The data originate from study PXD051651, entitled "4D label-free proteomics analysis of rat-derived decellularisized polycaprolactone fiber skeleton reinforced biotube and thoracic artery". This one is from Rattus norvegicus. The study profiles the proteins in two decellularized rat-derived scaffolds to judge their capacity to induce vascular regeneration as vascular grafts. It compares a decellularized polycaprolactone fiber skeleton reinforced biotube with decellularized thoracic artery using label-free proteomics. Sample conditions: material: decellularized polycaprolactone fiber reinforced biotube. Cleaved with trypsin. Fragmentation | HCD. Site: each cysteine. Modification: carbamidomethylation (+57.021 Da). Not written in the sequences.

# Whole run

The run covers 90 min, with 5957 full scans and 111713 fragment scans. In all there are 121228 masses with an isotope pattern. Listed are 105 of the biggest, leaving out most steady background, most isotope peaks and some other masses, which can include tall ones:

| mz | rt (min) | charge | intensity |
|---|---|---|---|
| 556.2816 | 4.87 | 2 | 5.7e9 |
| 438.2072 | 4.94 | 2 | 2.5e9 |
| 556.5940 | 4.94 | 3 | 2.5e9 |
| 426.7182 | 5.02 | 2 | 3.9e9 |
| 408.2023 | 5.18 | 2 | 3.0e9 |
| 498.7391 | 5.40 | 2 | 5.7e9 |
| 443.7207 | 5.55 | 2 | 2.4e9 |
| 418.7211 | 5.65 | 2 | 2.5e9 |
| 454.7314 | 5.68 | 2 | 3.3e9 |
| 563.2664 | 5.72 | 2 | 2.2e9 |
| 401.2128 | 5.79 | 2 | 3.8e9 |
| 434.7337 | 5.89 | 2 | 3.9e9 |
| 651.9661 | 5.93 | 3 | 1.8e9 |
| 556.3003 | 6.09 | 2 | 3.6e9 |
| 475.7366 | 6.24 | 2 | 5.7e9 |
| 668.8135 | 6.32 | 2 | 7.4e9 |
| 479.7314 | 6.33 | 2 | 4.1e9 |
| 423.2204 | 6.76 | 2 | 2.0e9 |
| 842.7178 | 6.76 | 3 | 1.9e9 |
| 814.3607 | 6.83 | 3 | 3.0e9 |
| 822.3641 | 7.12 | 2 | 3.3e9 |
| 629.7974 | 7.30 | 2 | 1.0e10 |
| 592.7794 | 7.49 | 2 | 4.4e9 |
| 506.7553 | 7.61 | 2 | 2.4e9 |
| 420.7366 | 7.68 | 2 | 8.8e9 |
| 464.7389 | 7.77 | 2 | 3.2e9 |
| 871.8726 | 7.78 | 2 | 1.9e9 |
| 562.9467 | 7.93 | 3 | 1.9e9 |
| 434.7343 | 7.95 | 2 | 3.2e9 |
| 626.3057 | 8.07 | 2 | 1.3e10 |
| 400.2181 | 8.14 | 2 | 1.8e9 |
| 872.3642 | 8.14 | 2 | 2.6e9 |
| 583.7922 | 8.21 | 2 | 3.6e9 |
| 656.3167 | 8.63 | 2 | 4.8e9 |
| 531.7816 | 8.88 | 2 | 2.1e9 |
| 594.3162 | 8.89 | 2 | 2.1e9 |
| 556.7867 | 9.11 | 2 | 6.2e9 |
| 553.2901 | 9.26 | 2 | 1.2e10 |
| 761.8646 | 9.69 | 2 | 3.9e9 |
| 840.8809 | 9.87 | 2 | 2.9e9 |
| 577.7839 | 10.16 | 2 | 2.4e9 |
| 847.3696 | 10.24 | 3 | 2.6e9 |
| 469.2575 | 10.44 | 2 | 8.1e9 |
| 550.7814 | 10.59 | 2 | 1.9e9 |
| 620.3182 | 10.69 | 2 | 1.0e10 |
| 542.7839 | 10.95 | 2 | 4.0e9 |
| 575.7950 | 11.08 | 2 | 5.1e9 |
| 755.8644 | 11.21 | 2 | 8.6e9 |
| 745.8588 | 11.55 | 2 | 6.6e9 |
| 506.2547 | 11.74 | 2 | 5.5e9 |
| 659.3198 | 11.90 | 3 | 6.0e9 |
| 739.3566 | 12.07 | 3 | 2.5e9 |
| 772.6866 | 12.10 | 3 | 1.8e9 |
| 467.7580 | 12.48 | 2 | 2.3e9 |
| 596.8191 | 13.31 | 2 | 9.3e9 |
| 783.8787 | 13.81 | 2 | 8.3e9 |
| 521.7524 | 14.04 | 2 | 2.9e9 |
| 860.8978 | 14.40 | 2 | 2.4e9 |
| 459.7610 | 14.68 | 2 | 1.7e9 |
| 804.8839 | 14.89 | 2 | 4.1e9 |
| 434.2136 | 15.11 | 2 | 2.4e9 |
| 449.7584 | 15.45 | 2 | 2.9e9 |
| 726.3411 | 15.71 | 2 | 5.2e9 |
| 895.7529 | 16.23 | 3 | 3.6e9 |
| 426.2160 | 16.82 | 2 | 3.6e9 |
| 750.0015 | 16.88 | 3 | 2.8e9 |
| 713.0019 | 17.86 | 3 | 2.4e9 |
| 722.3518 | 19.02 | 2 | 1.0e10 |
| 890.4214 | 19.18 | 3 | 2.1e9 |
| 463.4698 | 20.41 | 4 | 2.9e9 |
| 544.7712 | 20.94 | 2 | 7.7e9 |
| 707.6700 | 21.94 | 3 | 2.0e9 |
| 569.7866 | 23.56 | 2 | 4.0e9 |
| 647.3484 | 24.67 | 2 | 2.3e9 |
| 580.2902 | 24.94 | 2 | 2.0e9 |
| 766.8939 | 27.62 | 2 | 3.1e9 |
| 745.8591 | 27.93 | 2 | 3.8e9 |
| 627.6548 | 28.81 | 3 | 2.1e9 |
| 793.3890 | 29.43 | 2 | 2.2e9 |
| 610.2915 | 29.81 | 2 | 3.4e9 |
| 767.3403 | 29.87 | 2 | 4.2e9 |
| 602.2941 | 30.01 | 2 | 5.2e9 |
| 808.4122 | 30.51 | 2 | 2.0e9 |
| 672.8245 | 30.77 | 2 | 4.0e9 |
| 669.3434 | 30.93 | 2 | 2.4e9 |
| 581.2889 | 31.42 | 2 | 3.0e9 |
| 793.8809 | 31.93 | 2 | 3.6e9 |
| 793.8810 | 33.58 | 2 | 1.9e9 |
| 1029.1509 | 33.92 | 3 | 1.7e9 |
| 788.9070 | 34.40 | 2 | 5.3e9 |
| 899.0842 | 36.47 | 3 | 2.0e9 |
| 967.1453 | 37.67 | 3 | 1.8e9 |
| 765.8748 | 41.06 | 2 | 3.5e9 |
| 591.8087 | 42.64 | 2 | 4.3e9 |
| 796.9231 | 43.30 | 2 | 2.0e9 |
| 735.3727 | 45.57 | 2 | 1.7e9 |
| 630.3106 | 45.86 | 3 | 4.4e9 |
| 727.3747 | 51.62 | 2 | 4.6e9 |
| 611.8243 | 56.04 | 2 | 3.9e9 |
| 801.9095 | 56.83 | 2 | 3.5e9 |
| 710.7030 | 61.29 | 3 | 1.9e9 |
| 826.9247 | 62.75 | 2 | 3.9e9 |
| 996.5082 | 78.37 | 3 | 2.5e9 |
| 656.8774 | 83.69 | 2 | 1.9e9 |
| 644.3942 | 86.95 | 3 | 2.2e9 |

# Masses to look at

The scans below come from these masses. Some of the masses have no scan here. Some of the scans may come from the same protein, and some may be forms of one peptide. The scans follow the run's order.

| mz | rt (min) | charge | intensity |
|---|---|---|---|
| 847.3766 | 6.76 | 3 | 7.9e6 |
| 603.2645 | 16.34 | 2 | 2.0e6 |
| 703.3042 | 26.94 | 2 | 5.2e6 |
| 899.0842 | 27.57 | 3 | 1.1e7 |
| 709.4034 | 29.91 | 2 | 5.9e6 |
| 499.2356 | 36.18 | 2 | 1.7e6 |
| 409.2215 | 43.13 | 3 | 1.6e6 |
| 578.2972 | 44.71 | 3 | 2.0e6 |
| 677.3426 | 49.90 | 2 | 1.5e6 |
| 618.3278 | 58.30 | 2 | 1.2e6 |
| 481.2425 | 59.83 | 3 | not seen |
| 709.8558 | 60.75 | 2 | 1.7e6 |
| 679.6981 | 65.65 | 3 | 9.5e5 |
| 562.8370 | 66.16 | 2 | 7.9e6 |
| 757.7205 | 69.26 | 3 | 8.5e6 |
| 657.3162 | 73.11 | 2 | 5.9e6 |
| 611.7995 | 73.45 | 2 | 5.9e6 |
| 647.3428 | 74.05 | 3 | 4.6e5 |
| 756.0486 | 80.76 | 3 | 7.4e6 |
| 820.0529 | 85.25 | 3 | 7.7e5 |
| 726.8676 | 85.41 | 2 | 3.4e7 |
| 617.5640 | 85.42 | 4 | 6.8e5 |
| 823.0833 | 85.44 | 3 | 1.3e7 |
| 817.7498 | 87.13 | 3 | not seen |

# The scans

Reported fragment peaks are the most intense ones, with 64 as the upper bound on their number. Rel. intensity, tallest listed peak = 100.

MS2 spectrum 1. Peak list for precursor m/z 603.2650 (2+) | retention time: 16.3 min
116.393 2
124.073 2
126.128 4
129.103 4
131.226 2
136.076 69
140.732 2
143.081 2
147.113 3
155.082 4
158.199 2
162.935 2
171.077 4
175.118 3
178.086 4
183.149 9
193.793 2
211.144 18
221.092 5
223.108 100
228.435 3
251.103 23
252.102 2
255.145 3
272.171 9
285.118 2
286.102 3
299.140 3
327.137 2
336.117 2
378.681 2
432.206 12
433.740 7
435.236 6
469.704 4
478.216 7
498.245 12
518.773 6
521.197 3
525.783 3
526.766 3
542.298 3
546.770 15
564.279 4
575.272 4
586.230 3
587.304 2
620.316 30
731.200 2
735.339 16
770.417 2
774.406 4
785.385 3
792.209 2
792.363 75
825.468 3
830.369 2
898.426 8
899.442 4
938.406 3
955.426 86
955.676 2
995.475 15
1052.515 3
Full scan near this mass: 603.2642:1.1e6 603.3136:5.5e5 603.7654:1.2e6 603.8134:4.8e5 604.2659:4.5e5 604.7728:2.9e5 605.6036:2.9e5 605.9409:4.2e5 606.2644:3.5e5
Proposed sequence: SYYGDGQYPR (99%)
Marked peaks: 175.118 [y(1)]; 272.171 [y(2)]; 435.236 [y(3)]; 620.316 [y(5)]; 735.339 [y(6)]; 792.363 [y(7)]; 955.426 [y(8)]; 478.216 [y(8)^2+]; 251.103 [b(2)]; 255.145 [y(2)-17]; 938.406 [y(8)-17]; 469.704 [y(8)-17^2+]; 223.108 [a(2)]; 221.092 [int. YG]; 336.117 [int. YGD]; 136.076 [immonium Y]

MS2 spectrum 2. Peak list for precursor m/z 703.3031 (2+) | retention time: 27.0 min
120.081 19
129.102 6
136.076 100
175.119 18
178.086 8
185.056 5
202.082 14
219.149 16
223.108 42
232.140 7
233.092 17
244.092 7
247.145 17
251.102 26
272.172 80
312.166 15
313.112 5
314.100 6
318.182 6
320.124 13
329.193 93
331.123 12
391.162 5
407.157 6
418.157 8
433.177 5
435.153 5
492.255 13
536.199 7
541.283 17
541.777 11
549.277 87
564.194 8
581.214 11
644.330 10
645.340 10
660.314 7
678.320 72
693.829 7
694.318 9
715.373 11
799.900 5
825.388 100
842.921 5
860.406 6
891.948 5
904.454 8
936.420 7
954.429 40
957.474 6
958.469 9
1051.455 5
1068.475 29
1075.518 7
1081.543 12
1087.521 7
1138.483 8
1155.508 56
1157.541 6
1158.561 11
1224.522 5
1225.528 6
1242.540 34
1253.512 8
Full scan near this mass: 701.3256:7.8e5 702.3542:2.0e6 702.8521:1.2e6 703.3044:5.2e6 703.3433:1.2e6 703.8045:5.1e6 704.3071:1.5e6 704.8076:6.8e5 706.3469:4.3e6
Proposed sequence: YSSNEFEGYPGR (99%)
Marked peaks: 175.119 [y(1)]; 232.140 [y(2)]; 329.193 [y(3)]; 492.255 [y(4)]; 549.277 [y(5)]; 678.320 [y(6)]; 825.388 [y(7)]; 954.429 [y(8)]; 1068.475 [y(9)]; 1155.508 [y(10)]; 1242.540 [y(11)]; 251.102 [b(2)]; 581.214 [b(5)]; 312.166 [y(3)-17]; 660.314 [y(6)-18]; 936.420 [y(8)-18]; 1051.455 [y(9)-17]; 1138.483 [y(10)-17]; 1224.522 [y(11)-18]; 233.092 [b(2)-18]; 320.124 [b(3)-18]; 435.153 [b(4)-17]; 564.194 [b(5)-17]; 223.108 [a(2)]; 202.082 [int. SN]; 244.092 [int. NE]; 313.112 [int. SNE-18]; 331.123 [int. SNE]; 391.162 [int. NEF]; 418.157 [int. SSNE]; 120.081 [immonium F]; 136.076 [immonium Y]; 1225.528 [y(11)-18 M+1]

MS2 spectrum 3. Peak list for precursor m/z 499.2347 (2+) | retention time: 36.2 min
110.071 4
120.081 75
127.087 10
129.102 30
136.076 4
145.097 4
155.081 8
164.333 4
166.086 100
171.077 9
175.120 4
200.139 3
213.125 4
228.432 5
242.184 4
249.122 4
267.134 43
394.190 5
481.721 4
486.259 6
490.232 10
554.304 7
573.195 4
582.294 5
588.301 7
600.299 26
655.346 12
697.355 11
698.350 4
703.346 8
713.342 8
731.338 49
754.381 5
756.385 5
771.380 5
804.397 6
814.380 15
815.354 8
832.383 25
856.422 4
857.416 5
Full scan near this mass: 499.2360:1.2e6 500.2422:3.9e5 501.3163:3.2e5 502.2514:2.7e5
Proposed sequence: KLEDGGMTF (99%)
Marked peaks: 166.086 [y(1)]; 267.134 [y(2)]; 242.184 [b(2)]; 486.259 [b(4)]; 600.299 [b(6)]; 731.338 [b(7)]; 832.383 [b(8)]; 249.122 [y(2)-18]; 582.294 [b(6)-18]; 814.380 [b(8)-18]; 815.354 [b(8)-17]; 703.346 [a(7)]; 490.232 [precursor-18^2+]; 120.081 [immonium F]

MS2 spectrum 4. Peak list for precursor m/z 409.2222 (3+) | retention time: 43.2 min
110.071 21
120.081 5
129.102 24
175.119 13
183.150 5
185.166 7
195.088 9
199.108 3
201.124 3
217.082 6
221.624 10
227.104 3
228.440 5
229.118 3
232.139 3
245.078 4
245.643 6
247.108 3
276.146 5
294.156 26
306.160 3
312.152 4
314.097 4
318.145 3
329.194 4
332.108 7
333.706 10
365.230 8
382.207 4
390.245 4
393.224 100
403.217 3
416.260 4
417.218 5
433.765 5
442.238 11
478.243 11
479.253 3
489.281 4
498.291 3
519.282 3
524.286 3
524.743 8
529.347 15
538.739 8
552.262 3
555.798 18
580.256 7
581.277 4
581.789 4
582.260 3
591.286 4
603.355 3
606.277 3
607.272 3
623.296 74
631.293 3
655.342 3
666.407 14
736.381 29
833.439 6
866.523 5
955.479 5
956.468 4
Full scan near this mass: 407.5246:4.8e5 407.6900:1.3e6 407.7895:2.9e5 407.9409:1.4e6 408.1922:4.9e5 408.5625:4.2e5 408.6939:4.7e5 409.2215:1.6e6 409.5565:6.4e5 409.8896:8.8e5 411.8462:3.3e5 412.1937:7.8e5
Proposed sequence: HGVVPLAT(-18.01)YMR (85%)
Marked peaks: 175.119 [y(1)]; 306.160 [y(2)]; 552.262 [y(4)]; 623.296 [y(5)]; 312.152 [y(5)^2+]; 736.381 [y(6)]; 833.439 [y(7)]; 417.218 [y(7)^2+]; 195.088 [b(2)]; 294.156 [b(3)]; 393.224 [b(4)]; 245.643 [b(5)^2+]; 603.355 [b(6)]; 606.277 [y(5)-17]; 276.146 [b(3)-18]; 365.230 [a(4)]; 403.217 [precursor-18^3+]; 247.108 [int. T(-18.01)Y]; 318.145 [int. AT(-18.01)Y]; 110.071 [immonium H]

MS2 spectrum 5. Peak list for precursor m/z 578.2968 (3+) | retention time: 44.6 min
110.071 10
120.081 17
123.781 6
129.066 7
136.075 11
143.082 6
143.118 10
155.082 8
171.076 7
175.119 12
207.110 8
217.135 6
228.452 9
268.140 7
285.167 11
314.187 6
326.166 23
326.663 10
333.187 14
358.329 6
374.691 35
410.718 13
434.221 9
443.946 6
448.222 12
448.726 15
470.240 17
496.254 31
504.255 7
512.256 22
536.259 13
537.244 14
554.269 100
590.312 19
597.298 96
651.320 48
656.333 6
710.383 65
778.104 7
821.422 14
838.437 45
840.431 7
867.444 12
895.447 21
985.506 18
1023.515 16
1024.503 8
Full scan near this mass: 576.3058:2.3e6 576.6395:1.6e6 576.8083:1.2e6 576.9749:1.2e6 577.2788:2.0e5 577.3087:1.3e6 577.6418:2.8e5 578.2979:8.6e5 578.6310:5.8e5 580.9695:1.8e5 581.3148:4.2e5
Proposed sequence: QRPGDPPFQITYTGR (99%)
Marked peaks: 175.119 [y(1)]; 333.187 [y(3)]; 496.254 [y(4)]; 597.298 [y(5)]; 710.383 [y(6)]; 838.437 [y(7)]; 985.506 [y(8)]; 590.312 [y(10)^2+]; 285.167 [b(2)]; 554.269 [b(5)]; 651.320 [b(6)]; 326.166 [b(6)^2+]; 374.691 [b(7)^2+]; 895.447 [b(8)]; 448.222 [b(8)^2+]; 1023.515 [b(9)]; 512.256 [b(9)^2+]; 821.422 [y(7)-17]; 410.718 [y(7)-18^2+]; 268.140 [b(2)-17]; 536.259 [b(5)-18]; 537.244 [b(5)-17]; 867.444 [a(8)]; 155.082 [int. PG]; 470.240 [int. PPFQ]; 120.081 [immonium F]; 136.075 [immonium Y]

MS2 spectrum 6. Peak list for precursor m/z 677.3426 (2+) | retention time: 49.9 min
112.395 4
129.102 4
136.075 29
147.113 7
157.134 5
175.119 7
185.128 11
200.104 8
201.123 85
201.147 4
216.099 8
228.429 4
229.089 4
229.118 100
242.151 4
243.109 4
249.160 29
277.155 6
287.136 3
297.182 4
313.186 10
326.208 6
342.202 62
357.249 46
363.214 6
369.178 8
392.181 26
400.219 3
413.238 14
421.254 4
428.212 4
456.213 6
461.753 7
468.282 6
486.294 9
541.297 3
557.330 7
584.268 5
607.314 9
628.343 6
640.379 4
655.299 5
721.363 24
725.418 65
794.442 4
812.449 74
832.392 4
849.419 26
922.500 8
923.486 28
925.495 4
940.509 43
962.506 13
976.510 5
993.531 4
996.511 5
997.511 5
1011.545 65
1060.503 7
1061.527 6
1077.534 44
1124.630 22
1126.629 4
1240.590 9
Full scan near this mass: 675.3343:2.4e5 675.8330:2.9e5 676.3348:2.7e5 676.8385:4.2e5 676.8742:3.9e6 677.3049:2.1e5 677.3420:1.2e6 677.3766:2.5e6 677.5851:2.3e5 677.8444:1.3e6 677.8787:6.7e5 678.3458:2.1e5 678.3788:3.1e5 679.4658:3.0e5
Proposed sequence: IYDLQNGEFVR (99%)
Marked peaks: 175.119 [y(1)]; 421.254 [y(3)]; 607.314 [y(5)]; 721.363 [y(6)]; 849.419 [y(7)]; 962.506 [y(8)]; 1077.534 [y(9)]; 1240.590 [y(10)]; 277.155 [b(2)]; 392.181 [b(3)]; 832.392 [y(7)-17]; 1060.503 [y(9)-17]; 249.160 [a(2)]; 136.075 [immonium Y]

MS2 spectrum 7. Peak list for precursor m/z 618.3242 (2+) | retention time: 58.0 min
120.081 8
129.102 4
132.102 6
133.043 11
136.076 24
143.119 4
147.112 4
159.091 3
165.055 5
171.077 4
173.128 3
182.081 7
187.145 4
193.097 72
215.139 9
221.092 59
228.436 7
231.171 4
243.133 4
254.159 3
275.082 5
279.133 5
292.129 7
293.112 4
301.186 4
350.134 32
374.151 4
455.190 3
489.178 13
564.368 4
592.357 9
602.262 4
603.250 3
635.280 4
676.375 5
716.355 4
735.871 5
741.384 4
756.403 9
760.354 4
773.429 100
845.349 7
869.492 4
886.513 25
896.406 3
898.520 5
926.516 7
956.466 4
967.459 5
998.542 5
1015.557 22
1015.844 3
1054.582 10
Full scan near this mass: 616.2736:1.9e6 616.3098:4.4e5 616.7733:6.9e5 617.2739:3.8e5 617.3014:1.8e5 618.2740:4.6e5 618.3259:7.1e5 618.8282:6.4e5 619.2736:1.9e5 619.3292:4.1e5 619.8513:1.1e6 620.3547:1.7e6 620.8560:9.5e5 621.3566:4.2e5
Proposed sequence: GYELPRPIQY (99%)
Marked peaks: 182.081 [y(1)]; 676.375 [y(5)]; 773.429 [y(6)]; 886.513 [y(7)]; 1015.557 [y(8)]; 221.092 [b(2)]; 350.134 [b(3)]; 926.516 [b(8)]; 292.129 [y(2)-18]; 293.112 [y(2)-17]; 756.403 [y(6)-17]; 869.492 [y(7)-17]; 193.097 [a(2)]; 898.520 [a(8)]; 215.139 [int. EL-28]; 243.133 [int. EL]; 254.159 [int. PR]; 592.357 [int. PRPIQ]; 136.076 [immonium Y]

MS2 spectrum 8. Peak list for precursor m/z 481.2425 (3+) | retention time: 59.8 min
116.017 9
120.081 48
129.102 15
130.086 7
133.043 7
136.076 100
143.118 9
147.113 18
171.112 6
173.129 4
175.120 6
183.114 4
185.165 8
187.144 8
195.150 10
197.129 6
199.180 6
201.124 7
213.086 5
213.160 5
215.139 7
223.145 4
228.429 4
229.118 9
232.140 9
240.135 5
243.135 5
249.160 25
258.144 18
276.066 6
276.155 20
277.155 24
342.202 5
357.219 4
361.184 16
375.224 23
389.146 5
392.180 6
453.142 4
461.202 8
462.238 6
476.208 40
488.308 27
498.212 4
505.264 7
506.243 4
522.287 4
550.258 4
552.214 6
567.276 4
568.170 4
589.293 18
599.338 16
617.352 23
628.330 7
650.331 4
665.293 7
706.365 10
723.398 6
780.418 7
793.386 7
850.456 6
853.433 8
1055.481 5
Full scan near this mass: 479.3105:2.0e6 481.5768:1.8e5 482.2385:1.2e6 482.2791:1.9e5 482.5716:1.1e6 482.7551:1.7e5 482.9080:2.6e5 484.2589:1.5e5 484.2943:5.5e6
Proposed sequence: KFIEMGFIDEGR (98%)
Marked peaks: 175.120 [y(1)]; 232.140 [y(2)]; 361.184 [y(3)]; 476.208 [y(4)]; 589.293 [y(5)]; 793.386 [y(7)]; 706.365 [b(6)]; 853.433 [b(7)]; 120.081 [immonium F]
Likely also present: IYIDCYEIVEK, charge 3, m/z 482.24; its peaks: 147.113 [y(1)]; 276.155 [y(2)]; 277.155 [b(2)]; 375.224 [y(3)]; 488.308 [y(4)]; 505.264 [b(4)]; 617.352 [y(5)]; 665.293 [b(5)]; 780.418 [y(6)]; 1055.481 [y(8)]

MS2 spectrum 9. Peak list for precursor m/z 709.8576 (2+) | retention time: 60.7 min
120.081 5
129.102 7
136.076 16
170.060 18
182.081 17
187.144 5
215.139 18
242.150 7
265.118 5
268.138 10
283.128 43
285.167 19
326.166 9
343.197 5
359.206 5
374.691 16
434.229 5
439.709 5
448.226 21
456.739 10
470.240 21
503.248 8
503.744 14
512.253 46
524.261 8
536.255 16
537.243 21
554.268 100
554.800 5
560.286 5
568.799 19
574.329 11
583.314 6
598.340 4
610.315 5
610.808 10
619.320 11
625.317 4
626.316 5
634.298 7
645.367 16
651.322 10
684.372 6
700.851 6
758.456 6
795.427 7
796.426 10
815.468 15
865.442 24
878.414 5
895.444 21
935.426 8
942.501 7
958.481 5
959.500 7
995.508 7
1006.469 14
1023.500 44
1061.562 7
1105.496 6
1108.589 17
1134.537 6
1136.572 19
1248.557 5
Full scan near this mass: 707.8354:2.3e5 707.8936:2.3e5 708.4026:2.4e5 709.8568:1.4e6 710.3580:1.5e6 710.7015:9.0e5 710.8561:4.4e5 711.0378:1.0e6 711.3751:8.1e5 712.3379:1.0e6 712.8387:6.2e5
Relative to scan 5, this peptide measures about 314.17 Da lighter. Shared peaks include scan 5's b(5), b(6), b(6)^2+, b(7)^2+, b(8), b(8)^2+, b(9) and b(9)^2+. Shifted by that mass: that scan's y(4) to 182.081 (y(1) here), y(5) to 283.128 (y(2) here).
Proposed sequence: QRPGDPPFQITY (99%)
Marked peaks: 182.081 [y(1)]; 283.128 [y(2)]; 865.442 [y(7)]; 1134.537 [y(10)]; 285.167 [b(2)]; 554.268 [b(5)]; 651.322 [b(6)]; 326.166 [b(6)^2+]; 374.691 [b(7)^2+]; 895.444 [b(8)]; 448.226 [b(8)^2+]; 1023.500 [b(9)]; 512.253 [b(9)^2+]; 1136.572 [b(10)]; 568.799 [b(10)^2+]; 619.320 [b(11)^2+]; 265.118 [y(2)-18]; 268.138 [b(2)-17]; 536.255 [b(5)-18]; 537.243 [b(5)-17]; 634.298 [b(6)-17]; 878.414 [b(8)-17]; 439.709 [b(8)-17^2+]; 1006.469 [b(9)-17]; 503.248 [b(9)-18^2+]; 503.744 [b(9)-17^2+]; 560.286 [b(10)-17^2+]; 610.315 [b(11)-18^2+]; 610.808 [b(11)-17^2+]; 995.508 [a(9)]; 1108.589 [a(10)]; 700.851 [precursor-18^2+]; 187.144 [int. IT-28]; 215.139 [int. IT]; 242.150 [int. QI]; 343.197 [int. QIT]; 470.240 [int. PPFQ]; 684.372 [int. PPFQIT]; 120.081 [immonium F]; 136.076 [immonium Y]

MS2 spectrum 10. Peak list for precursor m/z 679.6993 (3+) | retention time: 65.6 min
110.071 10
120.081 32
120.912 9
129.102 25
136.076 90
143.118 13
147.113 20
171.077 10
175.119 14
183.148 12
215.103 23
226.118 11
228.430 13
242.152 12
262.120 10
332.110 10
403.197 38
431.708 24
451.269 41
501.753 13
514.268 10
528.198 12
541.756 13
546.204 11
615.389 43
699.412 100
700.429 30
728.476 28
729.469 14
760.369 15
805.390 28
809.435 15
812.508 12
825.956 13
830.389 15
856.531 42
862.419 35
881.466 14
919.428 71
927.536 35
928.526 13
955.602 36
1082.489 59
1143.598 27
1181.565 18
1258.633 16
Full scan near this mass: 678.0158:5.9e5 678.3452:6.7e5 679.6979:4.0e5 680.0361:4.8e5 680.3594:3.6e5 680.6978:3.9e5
Proposed sequence: KYPLLIQVYGGPCSQSVK (90%)
Marked peaks: 147.113 [y(1)]; 805.390 [y(7)]; 403.197 [y(7)^2+]; 862.419 [y(8)]; 431.708 [y(8)^2+]; 919.428 [y(9)]; 1082.489 [y(10)]; 541.756 [y(10)^2+]; 1181.565 [y(11)]; 615.389 [b(5)]; 728.476 [b(6)]; 856.531 [b(7)]; 955.602 [b(8)]; 129.102 [y(1)-18]; 242.152 [int. IQ]; 136.076 [immonium Y]

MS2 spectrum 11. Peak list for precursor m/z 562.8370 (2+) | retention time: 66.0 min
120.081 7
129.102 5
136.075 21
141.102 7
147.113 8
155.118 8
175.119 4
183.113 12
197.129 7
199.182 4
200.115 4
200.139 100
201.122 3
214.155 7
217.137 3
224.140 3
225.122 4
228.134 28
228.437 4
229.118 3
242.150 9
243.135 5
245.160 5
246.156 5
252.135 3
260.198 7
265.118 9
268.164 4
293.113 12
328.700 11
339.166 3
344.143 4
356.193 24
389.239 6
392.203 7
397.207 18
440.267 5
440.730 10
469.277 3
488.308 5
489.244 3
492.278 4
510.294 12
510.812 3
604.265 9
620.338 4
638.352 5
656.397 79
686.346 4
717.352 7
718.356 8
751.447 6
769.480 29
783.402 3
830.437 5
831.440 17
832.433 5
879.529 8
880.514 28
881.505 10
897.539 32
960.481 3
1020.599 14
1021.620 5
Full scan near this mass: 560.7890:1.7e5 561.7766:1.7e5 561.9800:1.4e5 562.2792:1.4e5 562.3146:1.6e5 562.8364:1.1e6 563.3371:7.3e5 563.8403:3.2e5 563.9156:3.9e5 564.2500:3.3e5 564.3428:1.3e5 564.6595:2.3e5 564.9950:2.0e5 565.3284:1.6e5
Proposed sequence: NIQLPAVEIK (99%)
Marked peaks: 147.113 [y(1)]; 260.198 [y(2)]; 389.239 [y(3)]; 488.308 [y(4)]; 656.397 [y(6)]; 328.700 [y(6)^2+]; 769.480 [y(7)]; 897.539 [y(8)]; 228.134 [b(2)]; 356.193 [b(3)]; 469.277 [b(4)]; 129.102 [y(1)-18]; 879.529 [y(8)-18]; 880.514 [y(8)-17]; 440.267 [y(8)-18^2+]; 339.166 [b(3)-17]; 620.338 [b(6)-17]; 200.139 [a(2)]; 201.122 [int. VE-28]; 214.155 [int. IQ-28]; 225.122 [int. EI-18]; 229.118 [int. VE]; 242.150 [int. IQ]; 243.135 [int. EI]; 268.164 [int. PAV]; 397.207 [int. PAVE]; 510.294 [int. PAVEI]

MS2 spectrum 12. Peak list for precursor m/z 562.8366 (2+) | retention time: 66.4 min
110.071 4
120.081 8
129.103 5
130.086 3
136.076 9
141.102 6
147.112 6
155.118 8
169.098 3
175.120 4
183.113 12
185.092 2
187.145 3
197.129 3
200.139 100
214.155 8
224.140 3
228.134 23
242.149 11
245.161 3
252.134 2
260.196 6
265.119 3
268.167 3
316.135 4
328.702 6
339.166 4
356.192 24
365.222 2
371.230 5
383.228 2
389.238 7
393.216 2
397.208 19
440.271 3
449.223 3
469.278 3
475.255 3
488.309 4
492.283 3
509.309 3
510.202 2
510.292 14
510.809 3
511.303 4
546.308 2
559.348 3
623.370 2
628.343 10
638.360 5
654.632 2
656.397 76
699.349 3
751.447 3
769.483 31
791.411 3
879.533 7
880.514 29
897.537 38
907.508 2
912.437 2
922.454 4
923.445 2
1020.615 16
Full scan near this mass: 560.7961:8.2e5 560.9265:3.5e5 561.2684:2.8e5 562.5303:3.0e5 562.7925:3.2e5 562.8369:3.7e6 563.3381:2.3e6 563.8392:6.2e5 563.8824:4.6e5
The same precursor as scan 11 and at about the same time. The peaks in common include scan 11's y(1), y(2), y(3), y(4), y(6), y(6)^2+, y(7) and y(8).
Proposed sequence: NIQLPAVEIK (99%)
Marked peaks: 147.112 [y(1)]; 260.196 [y(2)]; 389.238 [y(3)]; 488.309 [y(4)]; 559.348 [y(5)]; 656.397 [y(6)]; 328.702 [y(6)^2+]; 769.483 [y(7)]; 897.537 [y(8)]; 228.134 [b(2)]; 356.192 [b(3)]; 469.278 [b(4)]; 129.103 [y(1)-18]; 130.086 [y(1)-17]; 371.230 [y(3)-18]; 879.533 [y(8)-18]; 880.514 [y(8)-17]; 440.271 [y(8)-18^2+]; 339.166 [b(3)-17]; 200.139 [a(2)]; 141.102 [int. PA-28]; 169.098 [int. PA]; 214.155 [int. IQ-28]; 242.149 [int. IQ]; 268.167 [int. PAV]; 397.208 [int. PAVE]; 510.292 [int. PAVEI]

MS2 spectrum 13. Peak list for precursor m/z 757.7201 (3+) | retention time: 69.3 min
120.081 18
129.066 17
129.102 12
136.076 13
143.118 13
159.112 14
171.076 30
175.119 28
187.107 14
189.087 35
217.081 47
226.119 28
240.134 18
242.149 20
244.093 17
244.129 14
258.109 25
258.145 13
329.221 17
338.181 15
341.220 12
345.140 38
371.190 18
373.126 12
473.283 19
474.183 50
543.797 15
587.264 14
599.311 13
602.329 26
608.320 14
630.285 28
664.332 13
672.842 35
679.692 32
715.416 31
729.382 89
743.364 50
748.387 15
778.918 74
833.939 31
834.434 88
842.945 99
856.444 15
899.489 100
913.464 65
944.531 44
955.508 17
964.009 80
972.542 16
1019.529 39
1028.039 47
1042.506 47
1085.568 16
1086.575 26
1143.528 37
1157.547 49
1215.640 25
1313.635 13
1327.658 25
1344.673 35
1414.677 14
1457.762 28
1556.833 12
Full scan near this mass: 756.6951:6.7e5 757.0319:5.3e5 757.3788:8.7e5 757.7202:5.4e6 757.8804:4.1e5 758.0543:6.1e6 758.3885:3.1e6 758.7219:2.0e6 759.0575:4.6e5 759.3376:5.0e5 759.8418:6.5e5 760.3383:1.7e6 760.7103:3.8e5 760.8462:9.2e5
Proposed sequence: TDQEIQVLEENKELENALR (99%)
Marked peaks: 175.119 [y(1)]; 473.283 [y(4)]; 602.329 [y(5)]; 715.416 [y(6)]; 972.542 [y(8)]; 543.797 [y(9)^2+]; 1215.640 [y(10)]; 608.320 [y(10)^2+]; 1344.673 [y(11)]; 672.842 [y(11)^2+]; 1457.762 [y(12)]; 729.382 [y(12)^2+]; 1556.833 [y(13)]; 778.918 [y(13)^2+]; 842.945 [y(14)^2+]; 899.489 [y(15)^2+]; 964.009 [y(16)^2+]; 1028.039 [y(17)^2+]; 217.081 [b(2)]; 345.140 [b(3)]; 474.183 [b(4)]; 587.264 [b(5)]; 599.311 [y(10)-18^2+]; 1327.658 [y(11)-17]; 664.332 [y(11)-17^2+]; 833.939 [y(14)-18^2+]; 834.434 [y(14)-17^2+]; 1019.529 [y(17)-17^2+]; 189.087 [a(2)]; 240.134 [int. KE-18]; 242.149 [int. IQ]; 244.093 [int. DQ]; 258.109 [int. QE]; 258.145 [int. KE]; 341.220 [int. IQV]; 371.190 [int. QEI]
Likely also present: VSGLDEGLLYEYR, charge 2, m/z 757.38; its peaks: 187.107 [b(2)]; 244.129 [b(3)]; 338.181 [y(2)]; 630.285 [y(4)]; 1157.547 [y(9)]; 1414.677 [y(12)]

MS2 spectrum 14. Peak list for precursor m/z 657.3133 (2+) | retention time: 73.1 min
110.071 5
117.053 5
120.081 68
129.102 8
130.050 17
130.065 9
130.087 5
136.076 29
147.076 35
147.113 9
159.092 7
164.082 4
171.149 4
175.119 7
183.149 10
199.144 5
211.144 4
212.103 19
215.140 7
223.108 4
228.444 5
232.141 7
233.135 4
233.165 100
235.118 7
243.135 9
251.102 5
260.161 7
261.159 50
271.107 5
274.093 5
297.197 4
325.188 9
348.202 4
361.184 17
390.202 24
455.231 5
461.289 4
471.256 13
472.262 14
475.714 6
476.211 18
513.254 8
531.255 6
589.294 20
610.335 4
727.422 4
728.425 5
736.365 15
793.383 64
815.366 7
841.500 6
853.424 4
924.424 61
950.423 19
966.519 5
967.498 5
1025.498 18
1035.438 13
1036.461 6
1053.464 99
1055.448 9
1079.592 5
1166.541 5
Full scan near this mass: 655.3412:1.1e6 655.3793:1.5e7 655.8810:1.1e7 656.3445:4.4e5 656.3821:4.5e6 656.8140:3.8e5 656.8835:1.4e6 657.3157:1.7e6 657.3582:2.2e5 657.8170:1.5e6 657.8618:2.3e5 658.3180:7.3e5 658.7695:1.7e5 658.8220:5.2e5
Relative to scan 8, the neutral mass is about 128.09 Da lighter. Shared peaks include scan 8's y(1), y(2), y(3), y(4), y(5) and y(7).
Proposed sequence: FIEMGFIDEGR (99%)
Marked peaks: 175.119 [y(1)]; 232.141 [y(2)]; 361.184 [y(3)]; 476.211 [y(4)]; 589.294 [y(5)]; 736.365 [y(6)]; 793.383 [y(7)]; 924.424 [y(8)]; 1053.464 [y(9)]; 1166.541 [y(10)]; 261.159 [b(2)]; 390.202 [b(3)]; 233.165 [a(2)]; 215.140 [int. IE-28]; 243.135 [int. IE]; 120.081 [immonium F]

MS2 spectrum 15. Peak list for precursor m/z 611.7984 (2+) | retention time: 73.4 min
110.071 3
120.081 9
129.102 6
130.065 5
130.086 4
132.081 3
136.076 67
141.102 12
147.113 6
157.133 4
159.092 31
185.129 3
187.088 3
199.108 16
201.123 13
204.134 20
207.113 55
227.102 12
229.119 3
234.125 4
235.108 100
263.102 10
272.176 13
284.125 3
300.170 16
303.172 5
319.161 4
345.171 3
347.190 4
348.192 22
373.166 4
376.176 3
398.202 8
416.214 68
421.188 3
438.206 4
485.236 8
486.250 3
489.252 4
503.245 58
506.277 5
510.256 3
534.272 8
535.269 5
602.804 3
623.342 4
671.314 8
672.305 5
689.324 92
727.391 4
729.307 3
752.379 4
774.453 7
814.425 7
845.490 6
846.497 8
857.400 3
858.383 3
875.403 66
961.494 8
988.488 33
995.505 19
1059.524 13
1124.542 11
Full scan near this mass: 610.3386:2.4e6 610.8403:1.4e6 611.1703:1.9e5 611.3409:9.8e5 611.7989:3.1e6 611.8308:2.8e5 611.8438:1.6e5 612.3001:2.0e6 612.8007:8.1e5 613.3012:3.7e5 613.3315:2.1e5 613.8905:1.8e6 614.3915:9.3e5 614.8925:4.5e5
Proposed sequence: YALWWSPDGK (99%)
Marked peaks: 147.113 [y(1)]; 204.134 [y(2)]; 319.161 [y(3)]; 416.214 [y(4)]; 503.245 [y(5)]; 689.324 [y(6)]; 875.403 [y(7)]; 438.206 [y(7)^2+]; 988.488 [y(8)]; 1059.524 [y(9)]; 235.108 [b(2)]; 348.192 [b(3)]; 534.272 [b(4)]; 129.102 [y(1)-18]; 130.086 [y(1)-17]; 398.202 [y(4)-18]; 485.236 [y(5)-18]; 671.314 [y(6)-18]; 672.305 [y(6)-17]; 857.400 [y(7)-18]; 858.383 [y(7)-17]; 207.113 [a(2)]; 506.277 [a(4)]; 157.133 [int. AL-28]; 185.129 [int. AL]; 272.176 [int. LW-28]; 300.170 [int. LW]; 345.171 [int. WW-28]; 373.166 [int. WW]; 486.250 [int. LWW]; 136.076 [immonium Y]; 159.092 [immonium W]

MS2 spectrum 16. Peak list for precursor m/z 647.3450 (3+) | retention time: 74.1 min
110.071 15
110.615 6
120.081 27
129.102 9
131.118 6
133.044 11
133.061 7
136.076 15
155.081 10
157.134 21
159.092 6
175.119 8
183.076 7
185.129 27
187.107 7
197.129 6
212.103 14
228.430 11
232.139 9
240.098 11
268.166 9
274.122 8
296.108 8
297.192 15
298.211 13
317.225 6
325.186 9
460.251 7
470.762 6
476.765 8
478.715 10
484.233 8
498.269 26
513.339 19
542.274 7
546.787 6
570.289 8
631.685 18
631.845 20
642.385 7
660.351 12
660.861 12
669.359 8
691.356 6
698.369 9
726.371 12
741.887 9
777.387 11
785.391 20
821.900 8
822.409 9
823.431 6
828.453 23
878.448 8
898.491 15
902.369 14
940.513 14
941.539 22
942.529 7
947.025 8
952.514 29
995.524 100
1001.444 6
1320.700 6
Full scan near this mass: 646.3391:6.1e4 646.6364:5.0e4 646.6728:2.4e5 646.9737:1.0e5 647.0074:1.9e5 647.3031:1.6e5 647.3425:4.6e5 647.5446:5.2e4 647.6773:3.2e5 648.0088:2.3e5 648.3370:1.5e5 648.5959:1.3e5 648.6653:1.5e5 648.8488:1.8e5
Proposed sequence: ALICYGPGLPISTLHDGR (90%)
Marked peaks: 175.119 [y(1)]; 232.139 [y(2)]; 484.233 [y(4)]; 698.369 [y(6)]; 785.391 [y(7)]; 898.491 [y(8)]; 995.524 [y(9)]; 498.269 [y(9)^2+]; 631.845 [y(12)^2+]; 660.351 [y(13)^2+]; 741.887 [y(14)^2+]; 821.900 [y(15)^2+]; 878.448 [y(16)^2+]; 185.129 [b(2)]; 298.211 [b(3)]; 157.134 [a(2)]; 155.081 [int. GP]; 212.103 [int. GPG]; 268.166 [int. PGL]; 274.122 [int. IC]; 325.186 [int. GPGL]; 110.071 [immonium H]; 133.044 [immonium C(cam)]; 136.076 [immonium Y]

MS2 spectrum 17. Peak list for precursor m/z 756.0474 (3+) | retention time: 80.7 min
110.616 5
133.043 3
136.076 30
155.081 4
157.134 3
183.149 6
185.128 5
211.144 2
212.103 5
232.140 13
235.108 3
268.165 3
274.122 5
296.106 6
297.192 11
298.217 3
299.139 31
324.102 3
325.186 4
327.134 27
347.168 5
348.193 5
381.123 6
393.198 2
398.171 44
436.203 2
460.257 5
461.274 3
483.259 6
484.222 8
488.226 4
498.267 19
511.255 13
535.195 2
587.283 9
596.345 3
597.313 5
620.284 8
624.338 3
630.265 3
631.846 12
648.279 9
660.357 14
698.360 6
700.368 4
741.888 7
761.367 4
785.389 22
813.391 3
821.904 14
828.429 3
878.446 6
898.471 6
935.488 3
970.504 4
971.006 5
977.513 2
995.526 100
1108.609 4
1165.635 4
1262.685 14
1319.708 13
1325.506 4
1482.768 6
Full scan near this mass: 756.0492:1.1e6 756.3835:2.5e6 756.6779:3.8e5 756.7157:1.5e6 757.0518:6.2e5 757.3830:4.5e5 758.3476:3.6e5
Compared with scan 16, the neutral mass is about 326.11 Da heavier. Shared peaks include that scan's y(8), y(9), y(9)^2+, y(12)^2+, y(13)^2+, y(14)^2+, y(15)^2+ and y(16)^2+.
Proposed sequence: YYALICYGPGLPISTLHDGR (99%)
Marked peaks: 232.140 [y(2)]; 347.168 [y(3)]; 484.222 [y(4)]; 597.313 [y(5)]; 698.360 [y(6)]; 785.389 [y(7)]; 393.198 [y(7)^2+]; 898.471 [y(8)]; 995.526 [y(9)]; 498.267 [y(9)^2+]; 1108.609 [y(10)]; 1165.635 [y(11)]; 1262.685 [y(12)]; 631.846 [y(12)^2+]; 1319.708 [y(13)]; 660.357 [y(13)^2+]; 1482.768 [y(14)]; 741.888 [y(14)^2+]; 821.904 [y(15)^2+]; 878.446 [y(16)^2+]; 970.504 [y(18)^2+]; 327.134 [b(2)]; 398.171 [b(3)]; 511.255 [b(4)]; 624.338 [b(5)]; 977.513 [y(9)-18]; 813.391 [y(15)-17^2+]; 299.139 [a(2)]; 483.259 [a(4)]; 596.345 [a(5)]; 155.081 [int. GP]; 157.134 [int. AL-28]; 183.149 [int. LP-28]; 185.128 [int. AL]; 211.144 [int. LP]; 212.103 [int. GPG]; 235.108 [int. YA]; 268.165 [int. PGL]; 274.122 [int. IC]; 296.106 [int. CY-28]; 324.102 [int. CY]; 325.186 [int. GPGL]; 348.193 [int. YAL]; 381.123 [int. CYG]; 461.274 [int. YALI]; 133.043 [immonium C(cam)]; 136.076 [immonium Y]; 971.006 [y(18)^2+ M+1]

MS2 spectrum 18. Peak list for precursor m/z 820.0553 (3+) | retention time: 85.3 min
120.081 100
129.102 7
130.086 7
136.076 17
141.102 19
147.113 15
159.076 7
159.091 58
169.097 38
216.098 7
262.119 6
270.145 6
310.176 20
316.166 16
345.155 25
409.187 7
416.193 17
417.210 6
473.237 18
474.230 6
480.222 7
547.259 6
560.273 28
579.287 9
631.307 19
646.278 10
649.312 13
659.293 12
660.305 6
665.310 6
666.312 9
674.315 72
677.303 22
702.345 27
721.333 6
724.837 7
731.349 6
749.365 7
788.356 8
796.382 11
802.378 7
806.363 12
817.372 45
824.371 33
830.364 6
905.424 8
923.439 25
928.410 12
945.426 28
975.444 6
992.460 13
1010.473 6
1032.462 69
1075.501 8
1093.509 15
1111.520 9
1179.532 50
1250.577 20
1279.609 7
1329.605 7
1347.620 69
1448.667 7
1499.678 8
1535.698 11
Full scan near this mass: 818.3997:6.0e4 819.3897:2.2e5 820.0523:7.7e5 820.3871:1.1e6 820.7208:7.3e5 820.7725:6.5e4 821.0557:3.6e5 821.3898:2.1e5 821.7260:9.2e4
Proposed sequence: TGWAGGFFVSTPAFSQDAASYYK (90%)
Marked peaks: 147.113 [y(1)]; 310.176 [y(2)]; 473.237 [y(3)]; 560.273 [y(4)]; 631.307 [y(5)]; 702.345 [y(6)]; 817.372 [y(7)]; 409.187 [y(7)^2+]; 945.426 [y(8)]; 1032.462 [y(9)]; 1179.532 [y(10)]; 1250.577 [y(11)]; 1347.620 [y(12)]; 674.315 [y(12)^2+]; 1448.667 [y(13)]; 724.837 [y(13)^2+]; 1535.698 [y(14)]; 159.076 [b(2)]; 345.155 [b(3)]; 416.193 [b(4)]; 677.303 [b(7)]; 824.371 [b(8)]; 923.439 [b(9)]; 1010.473 [b(10)]; 1111.520 [b(11)]; 1279.609 [b(13)]; 129.102 [y(1)-18]; 130.086 [y(1)-17]; 928.410 [y(8)-17]; 1329.605 [y(12)-18]; 665.310 [y(12)-18^2+]; 659.293 [b(7)-18]; 806.363 [b(8)-18]; 905.424 [b(9)-18]; 992.460 [b(10)-18]; 1093.509 [b(11)-18]; 649.312 [a(7)]; 796.382 [a(8)]; 141.102 [int. PA-28]; 169.097 [int. PA]; 216.098 [int. SQ]; 262.119 [int. GGF]; 270.145 [int. TPA]; 316.166 [int. PAF]; 417.210 [int. TPAF]; 646.278 [int. PAFSQD]; 120.081 [immonium F]; 136.076 [immonium Y]; 159.091 [immonium W]

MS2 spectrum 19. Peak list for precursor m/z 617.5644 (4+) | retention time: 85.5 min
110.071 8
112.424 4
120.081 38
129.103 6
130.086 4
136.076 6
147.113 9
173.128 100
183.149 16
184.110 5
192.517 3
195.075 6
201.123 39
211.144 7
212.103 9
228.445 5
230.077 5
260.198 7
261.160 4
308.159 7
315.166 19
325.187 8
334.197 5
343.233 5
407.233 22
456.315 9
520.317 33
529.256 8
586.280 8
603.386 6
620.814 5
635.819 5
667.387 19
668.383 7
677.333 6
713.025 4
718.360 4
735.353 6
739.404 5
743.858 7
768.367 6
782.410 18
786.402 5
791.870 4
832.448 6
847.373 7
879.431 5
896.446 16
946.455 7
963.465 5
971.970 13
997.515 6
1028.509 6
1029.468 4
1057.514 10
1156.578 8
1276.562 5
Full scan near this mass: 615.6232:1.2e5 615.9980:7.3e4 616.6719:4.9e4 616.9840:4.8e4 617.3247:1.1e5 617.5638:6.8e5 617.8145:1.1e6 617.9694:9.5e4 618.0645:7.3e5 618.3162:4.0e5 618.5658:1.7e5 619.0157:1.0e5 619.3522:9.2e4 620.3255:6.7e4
Proposed sequence: SINPLGGFVHYGEVTNDFIM(+15.99)LK (99%)
Marked peaks: 147.113 [y(1)]; 260.198 [y(2)]; 407.233 [y(3)]; 520.317 [y(4)]; 667.387 [y(5)]; 334.197 [y(5)^2+]; 782.410 [y(6)]; 896.446 [y(7)]; 997.515 [y(8)]; 791.870 [y(13)^2+]; 971.970 [y(17)^2+]; 1028.509 [y(18)^2+]; 718.360 [y(19)^3+]; 201.123 [b(2)]; 315.166 [b(3)]; 786.402 [b(8)]; 129.103 [y(1)-18]; 130.086 [y(1)-17]; 343.233 [y(3)-64]; 456.315 [y(4)-64]; 603.386 [y(5)-64]; 879.431 [y(7)-17]; 963.465 [y(17)-17^2+]; 677.333 [b(13)-18^2+]; 173.128 [a(2)]; 183.149 [int. PL-28]; 184.110 [int. NP-28]; 211.144 [int. PL]; 212.103 [int. NP]; 230.077 [int. ND]; 261.160 [int. FI]; 325.187 [int. INP]; 110.071 [immonium H]; 120.081 [immonium F]; 136.076 [immonium Y]

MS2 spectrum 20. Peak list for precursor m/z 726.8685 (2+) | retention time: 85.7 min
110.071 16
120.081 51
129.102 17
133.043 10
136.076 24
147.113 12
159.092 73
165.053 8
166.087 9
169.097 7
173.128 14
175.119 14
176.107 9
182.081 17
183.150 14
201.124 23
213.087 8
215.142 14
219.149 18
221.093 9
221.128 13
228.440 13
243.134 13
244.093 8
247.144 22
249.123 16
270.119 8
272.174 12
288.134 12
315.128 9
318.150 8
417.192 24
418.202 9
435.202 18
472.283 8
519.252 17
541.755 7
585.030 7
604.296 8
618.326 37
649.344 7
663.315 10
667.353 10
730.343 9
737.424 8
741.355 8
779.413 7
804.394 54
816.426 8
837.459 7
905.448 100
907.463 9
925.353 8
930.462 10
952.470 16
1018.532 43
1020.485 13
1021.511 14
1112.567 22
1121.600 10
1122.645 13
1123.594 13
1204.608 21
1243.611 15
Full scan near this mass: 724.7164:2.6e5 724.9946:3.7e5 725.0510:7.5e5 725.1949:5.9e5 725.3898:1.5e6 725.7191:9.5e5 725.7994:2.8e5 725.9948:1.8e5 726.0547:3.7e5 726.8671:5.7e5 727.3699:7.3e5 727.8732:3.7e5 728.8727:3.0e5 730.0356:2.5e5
Proposed sequence: FTWLTWVTNER (99%)
Marked peaks: 175.119 [y(1)]; 418.202 [y(3)]; 519.252 [y(4)]; 618.326 [y(5)]; 804.394 [y(6)]; 905.448 [y(7)]; 1018.532 [y(8)]; 1204.608 [y(9)]; 249.123 [b(2)]; 435.202 [b(3)]; 417.192 [b(3)-18]; 221.128 [a(2)]; 173.128 [int. VT-28]; 201.124 [int. VT]; 244.093 [int. NE]; 288.134 [int. TW]; 120.081 [immonium F]; 159.092 [immonium W]

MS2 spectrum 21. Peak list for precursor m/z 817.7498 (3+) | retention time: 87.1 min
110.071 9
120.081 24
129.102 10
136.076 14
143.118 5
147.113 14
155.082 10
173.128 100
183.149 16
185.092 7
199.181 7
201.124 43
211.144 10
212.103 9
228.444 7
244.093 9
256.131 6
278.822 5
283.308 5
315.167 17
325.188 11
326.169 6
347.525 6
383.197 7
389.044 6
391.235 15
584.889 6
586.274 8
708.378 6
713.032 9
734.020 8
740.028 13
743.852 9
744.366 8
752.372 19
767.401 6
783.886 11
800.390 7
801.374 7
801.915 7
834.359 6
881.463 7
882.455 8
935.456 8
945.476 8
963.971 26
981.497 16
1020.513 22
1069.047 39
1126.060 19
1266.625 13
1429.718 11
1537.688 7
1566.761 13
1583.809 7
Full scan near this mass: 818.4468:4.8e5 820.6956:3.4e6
Compared with scan 19, the neutral mass is about 16.00 Da lighter. Shared peaks include that scan's b(2), b(3) and y(1). Moved by the same mass, divided by the ion's charge: that scan's y(3) to 391.235, y(8) to 981.497, y(13)^2+ to 783.886, y(17)^2+ to 963.971, y(18)^2+ to 1020.513.
Proposed sequence: SINPLGGFVHYGEVTNDFIMLK (99%)
Marked peaks: 147.113 [y(1)]; 391.235 [y(3)]; 981.497 [y(8)]; 1266.625 [y(11)]; 1429.718 [y(12)]; 1566.761 [y(13)]; 783.886 [y(13)^2+]; 935.456 [y(16)^2+]; 963.971 [y(17)^2+]; 1020.513 [y(18)^2+]; 1069.047 [y(19)^2+]; 713.032 [y(19)^3+]; 1126.060 [y(20)^2+]; 201.124 [b(2)]; 315.167 [b(3)]; 129.102 [y(1)-18]; 173.128 [a(2)]; 183.149 [int. PL-28]; 211.144 [int. PL]; 212.103 [int. NP]; 325.188 [int. INP]; 110.071 [immonium H]; 120.081 [immonium F]; 136.076 [immonium Y]

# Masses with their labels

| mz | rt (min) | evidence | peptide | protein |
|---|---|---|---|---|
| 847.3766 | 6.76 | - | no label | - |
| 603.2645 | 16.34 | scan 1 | SYYGDGQYPR | Fap |
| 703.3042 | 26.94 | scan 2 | YSSNEFEGYPGR | Fap |
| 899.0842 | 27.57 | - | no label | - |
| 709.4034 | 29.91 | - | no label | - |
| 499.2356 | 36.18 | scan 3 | KLEDGGMTF | Fap |
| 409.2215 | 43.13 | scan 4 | HGVVPLAT(-18.01)YMR | Rpl21 |
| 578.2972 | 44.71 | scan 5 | QRPGDPPFQITYTGR | Fap |
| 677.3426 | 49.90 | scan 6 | IYDLQNGEFVR | Fap |
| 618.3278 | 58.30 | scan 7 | GYELPRPIQY | Fap |
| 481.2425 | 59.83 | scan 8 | KFIEMGFIDEGR | Fap |
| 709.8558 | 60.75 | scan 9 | QRPGDPPFQITY | Fap |
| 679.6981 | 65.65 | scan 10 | KYPLLIQVYGGPCSQSVK | Fap |
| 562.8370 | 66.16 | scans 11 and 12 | NIQLPAVEIK | Fap |
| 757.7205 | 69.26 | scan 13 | TDQEIQVLEENKELENALR | Fap |
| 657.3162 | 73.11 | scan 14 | FIEMGFIDEGR | Fap |
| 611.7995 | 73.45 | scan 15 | YALWWSPDGK | Fap |
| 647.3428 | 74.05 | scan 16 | ALICYGPGLPISTLHDGR | Fap |
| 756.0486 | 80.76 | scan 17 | YYALICYGPGLPISTLHDGR | Fap |
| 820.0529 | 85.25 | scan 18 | TGWAGGFFVSTPAFSQDAASYYK | Fap |
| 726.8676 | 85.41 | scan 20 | FTWLTWVTNER | Fap |
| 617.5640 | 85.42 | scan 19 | SINPLGGFVHYGEVTNDFIM(+15.99)LK | Rpl3 |
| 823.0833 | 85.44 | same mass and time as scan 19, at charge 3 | SINPLGGFVHYGEVTNDFIM(+15.99)LK | Rpl3 |
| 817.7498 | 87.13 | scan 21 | SINPLGGFVHYGEVTNDFIMLK | Rpl3 |

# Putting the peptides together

- Scans 1, 2, 3, 5, 6, 7, 8, 9, 10, 11, 12, 13, 14, 15, 16, 17, 18 and 20: 17 peptides of Fibroblast activation protein (Fap, A0A9K3Y732). These scans cover residues 132-152, 174-188, 210-219, 237-246, 293-303, 344-366, 410-421, 461-518, 533-550 and 606-617 of its 761 residues.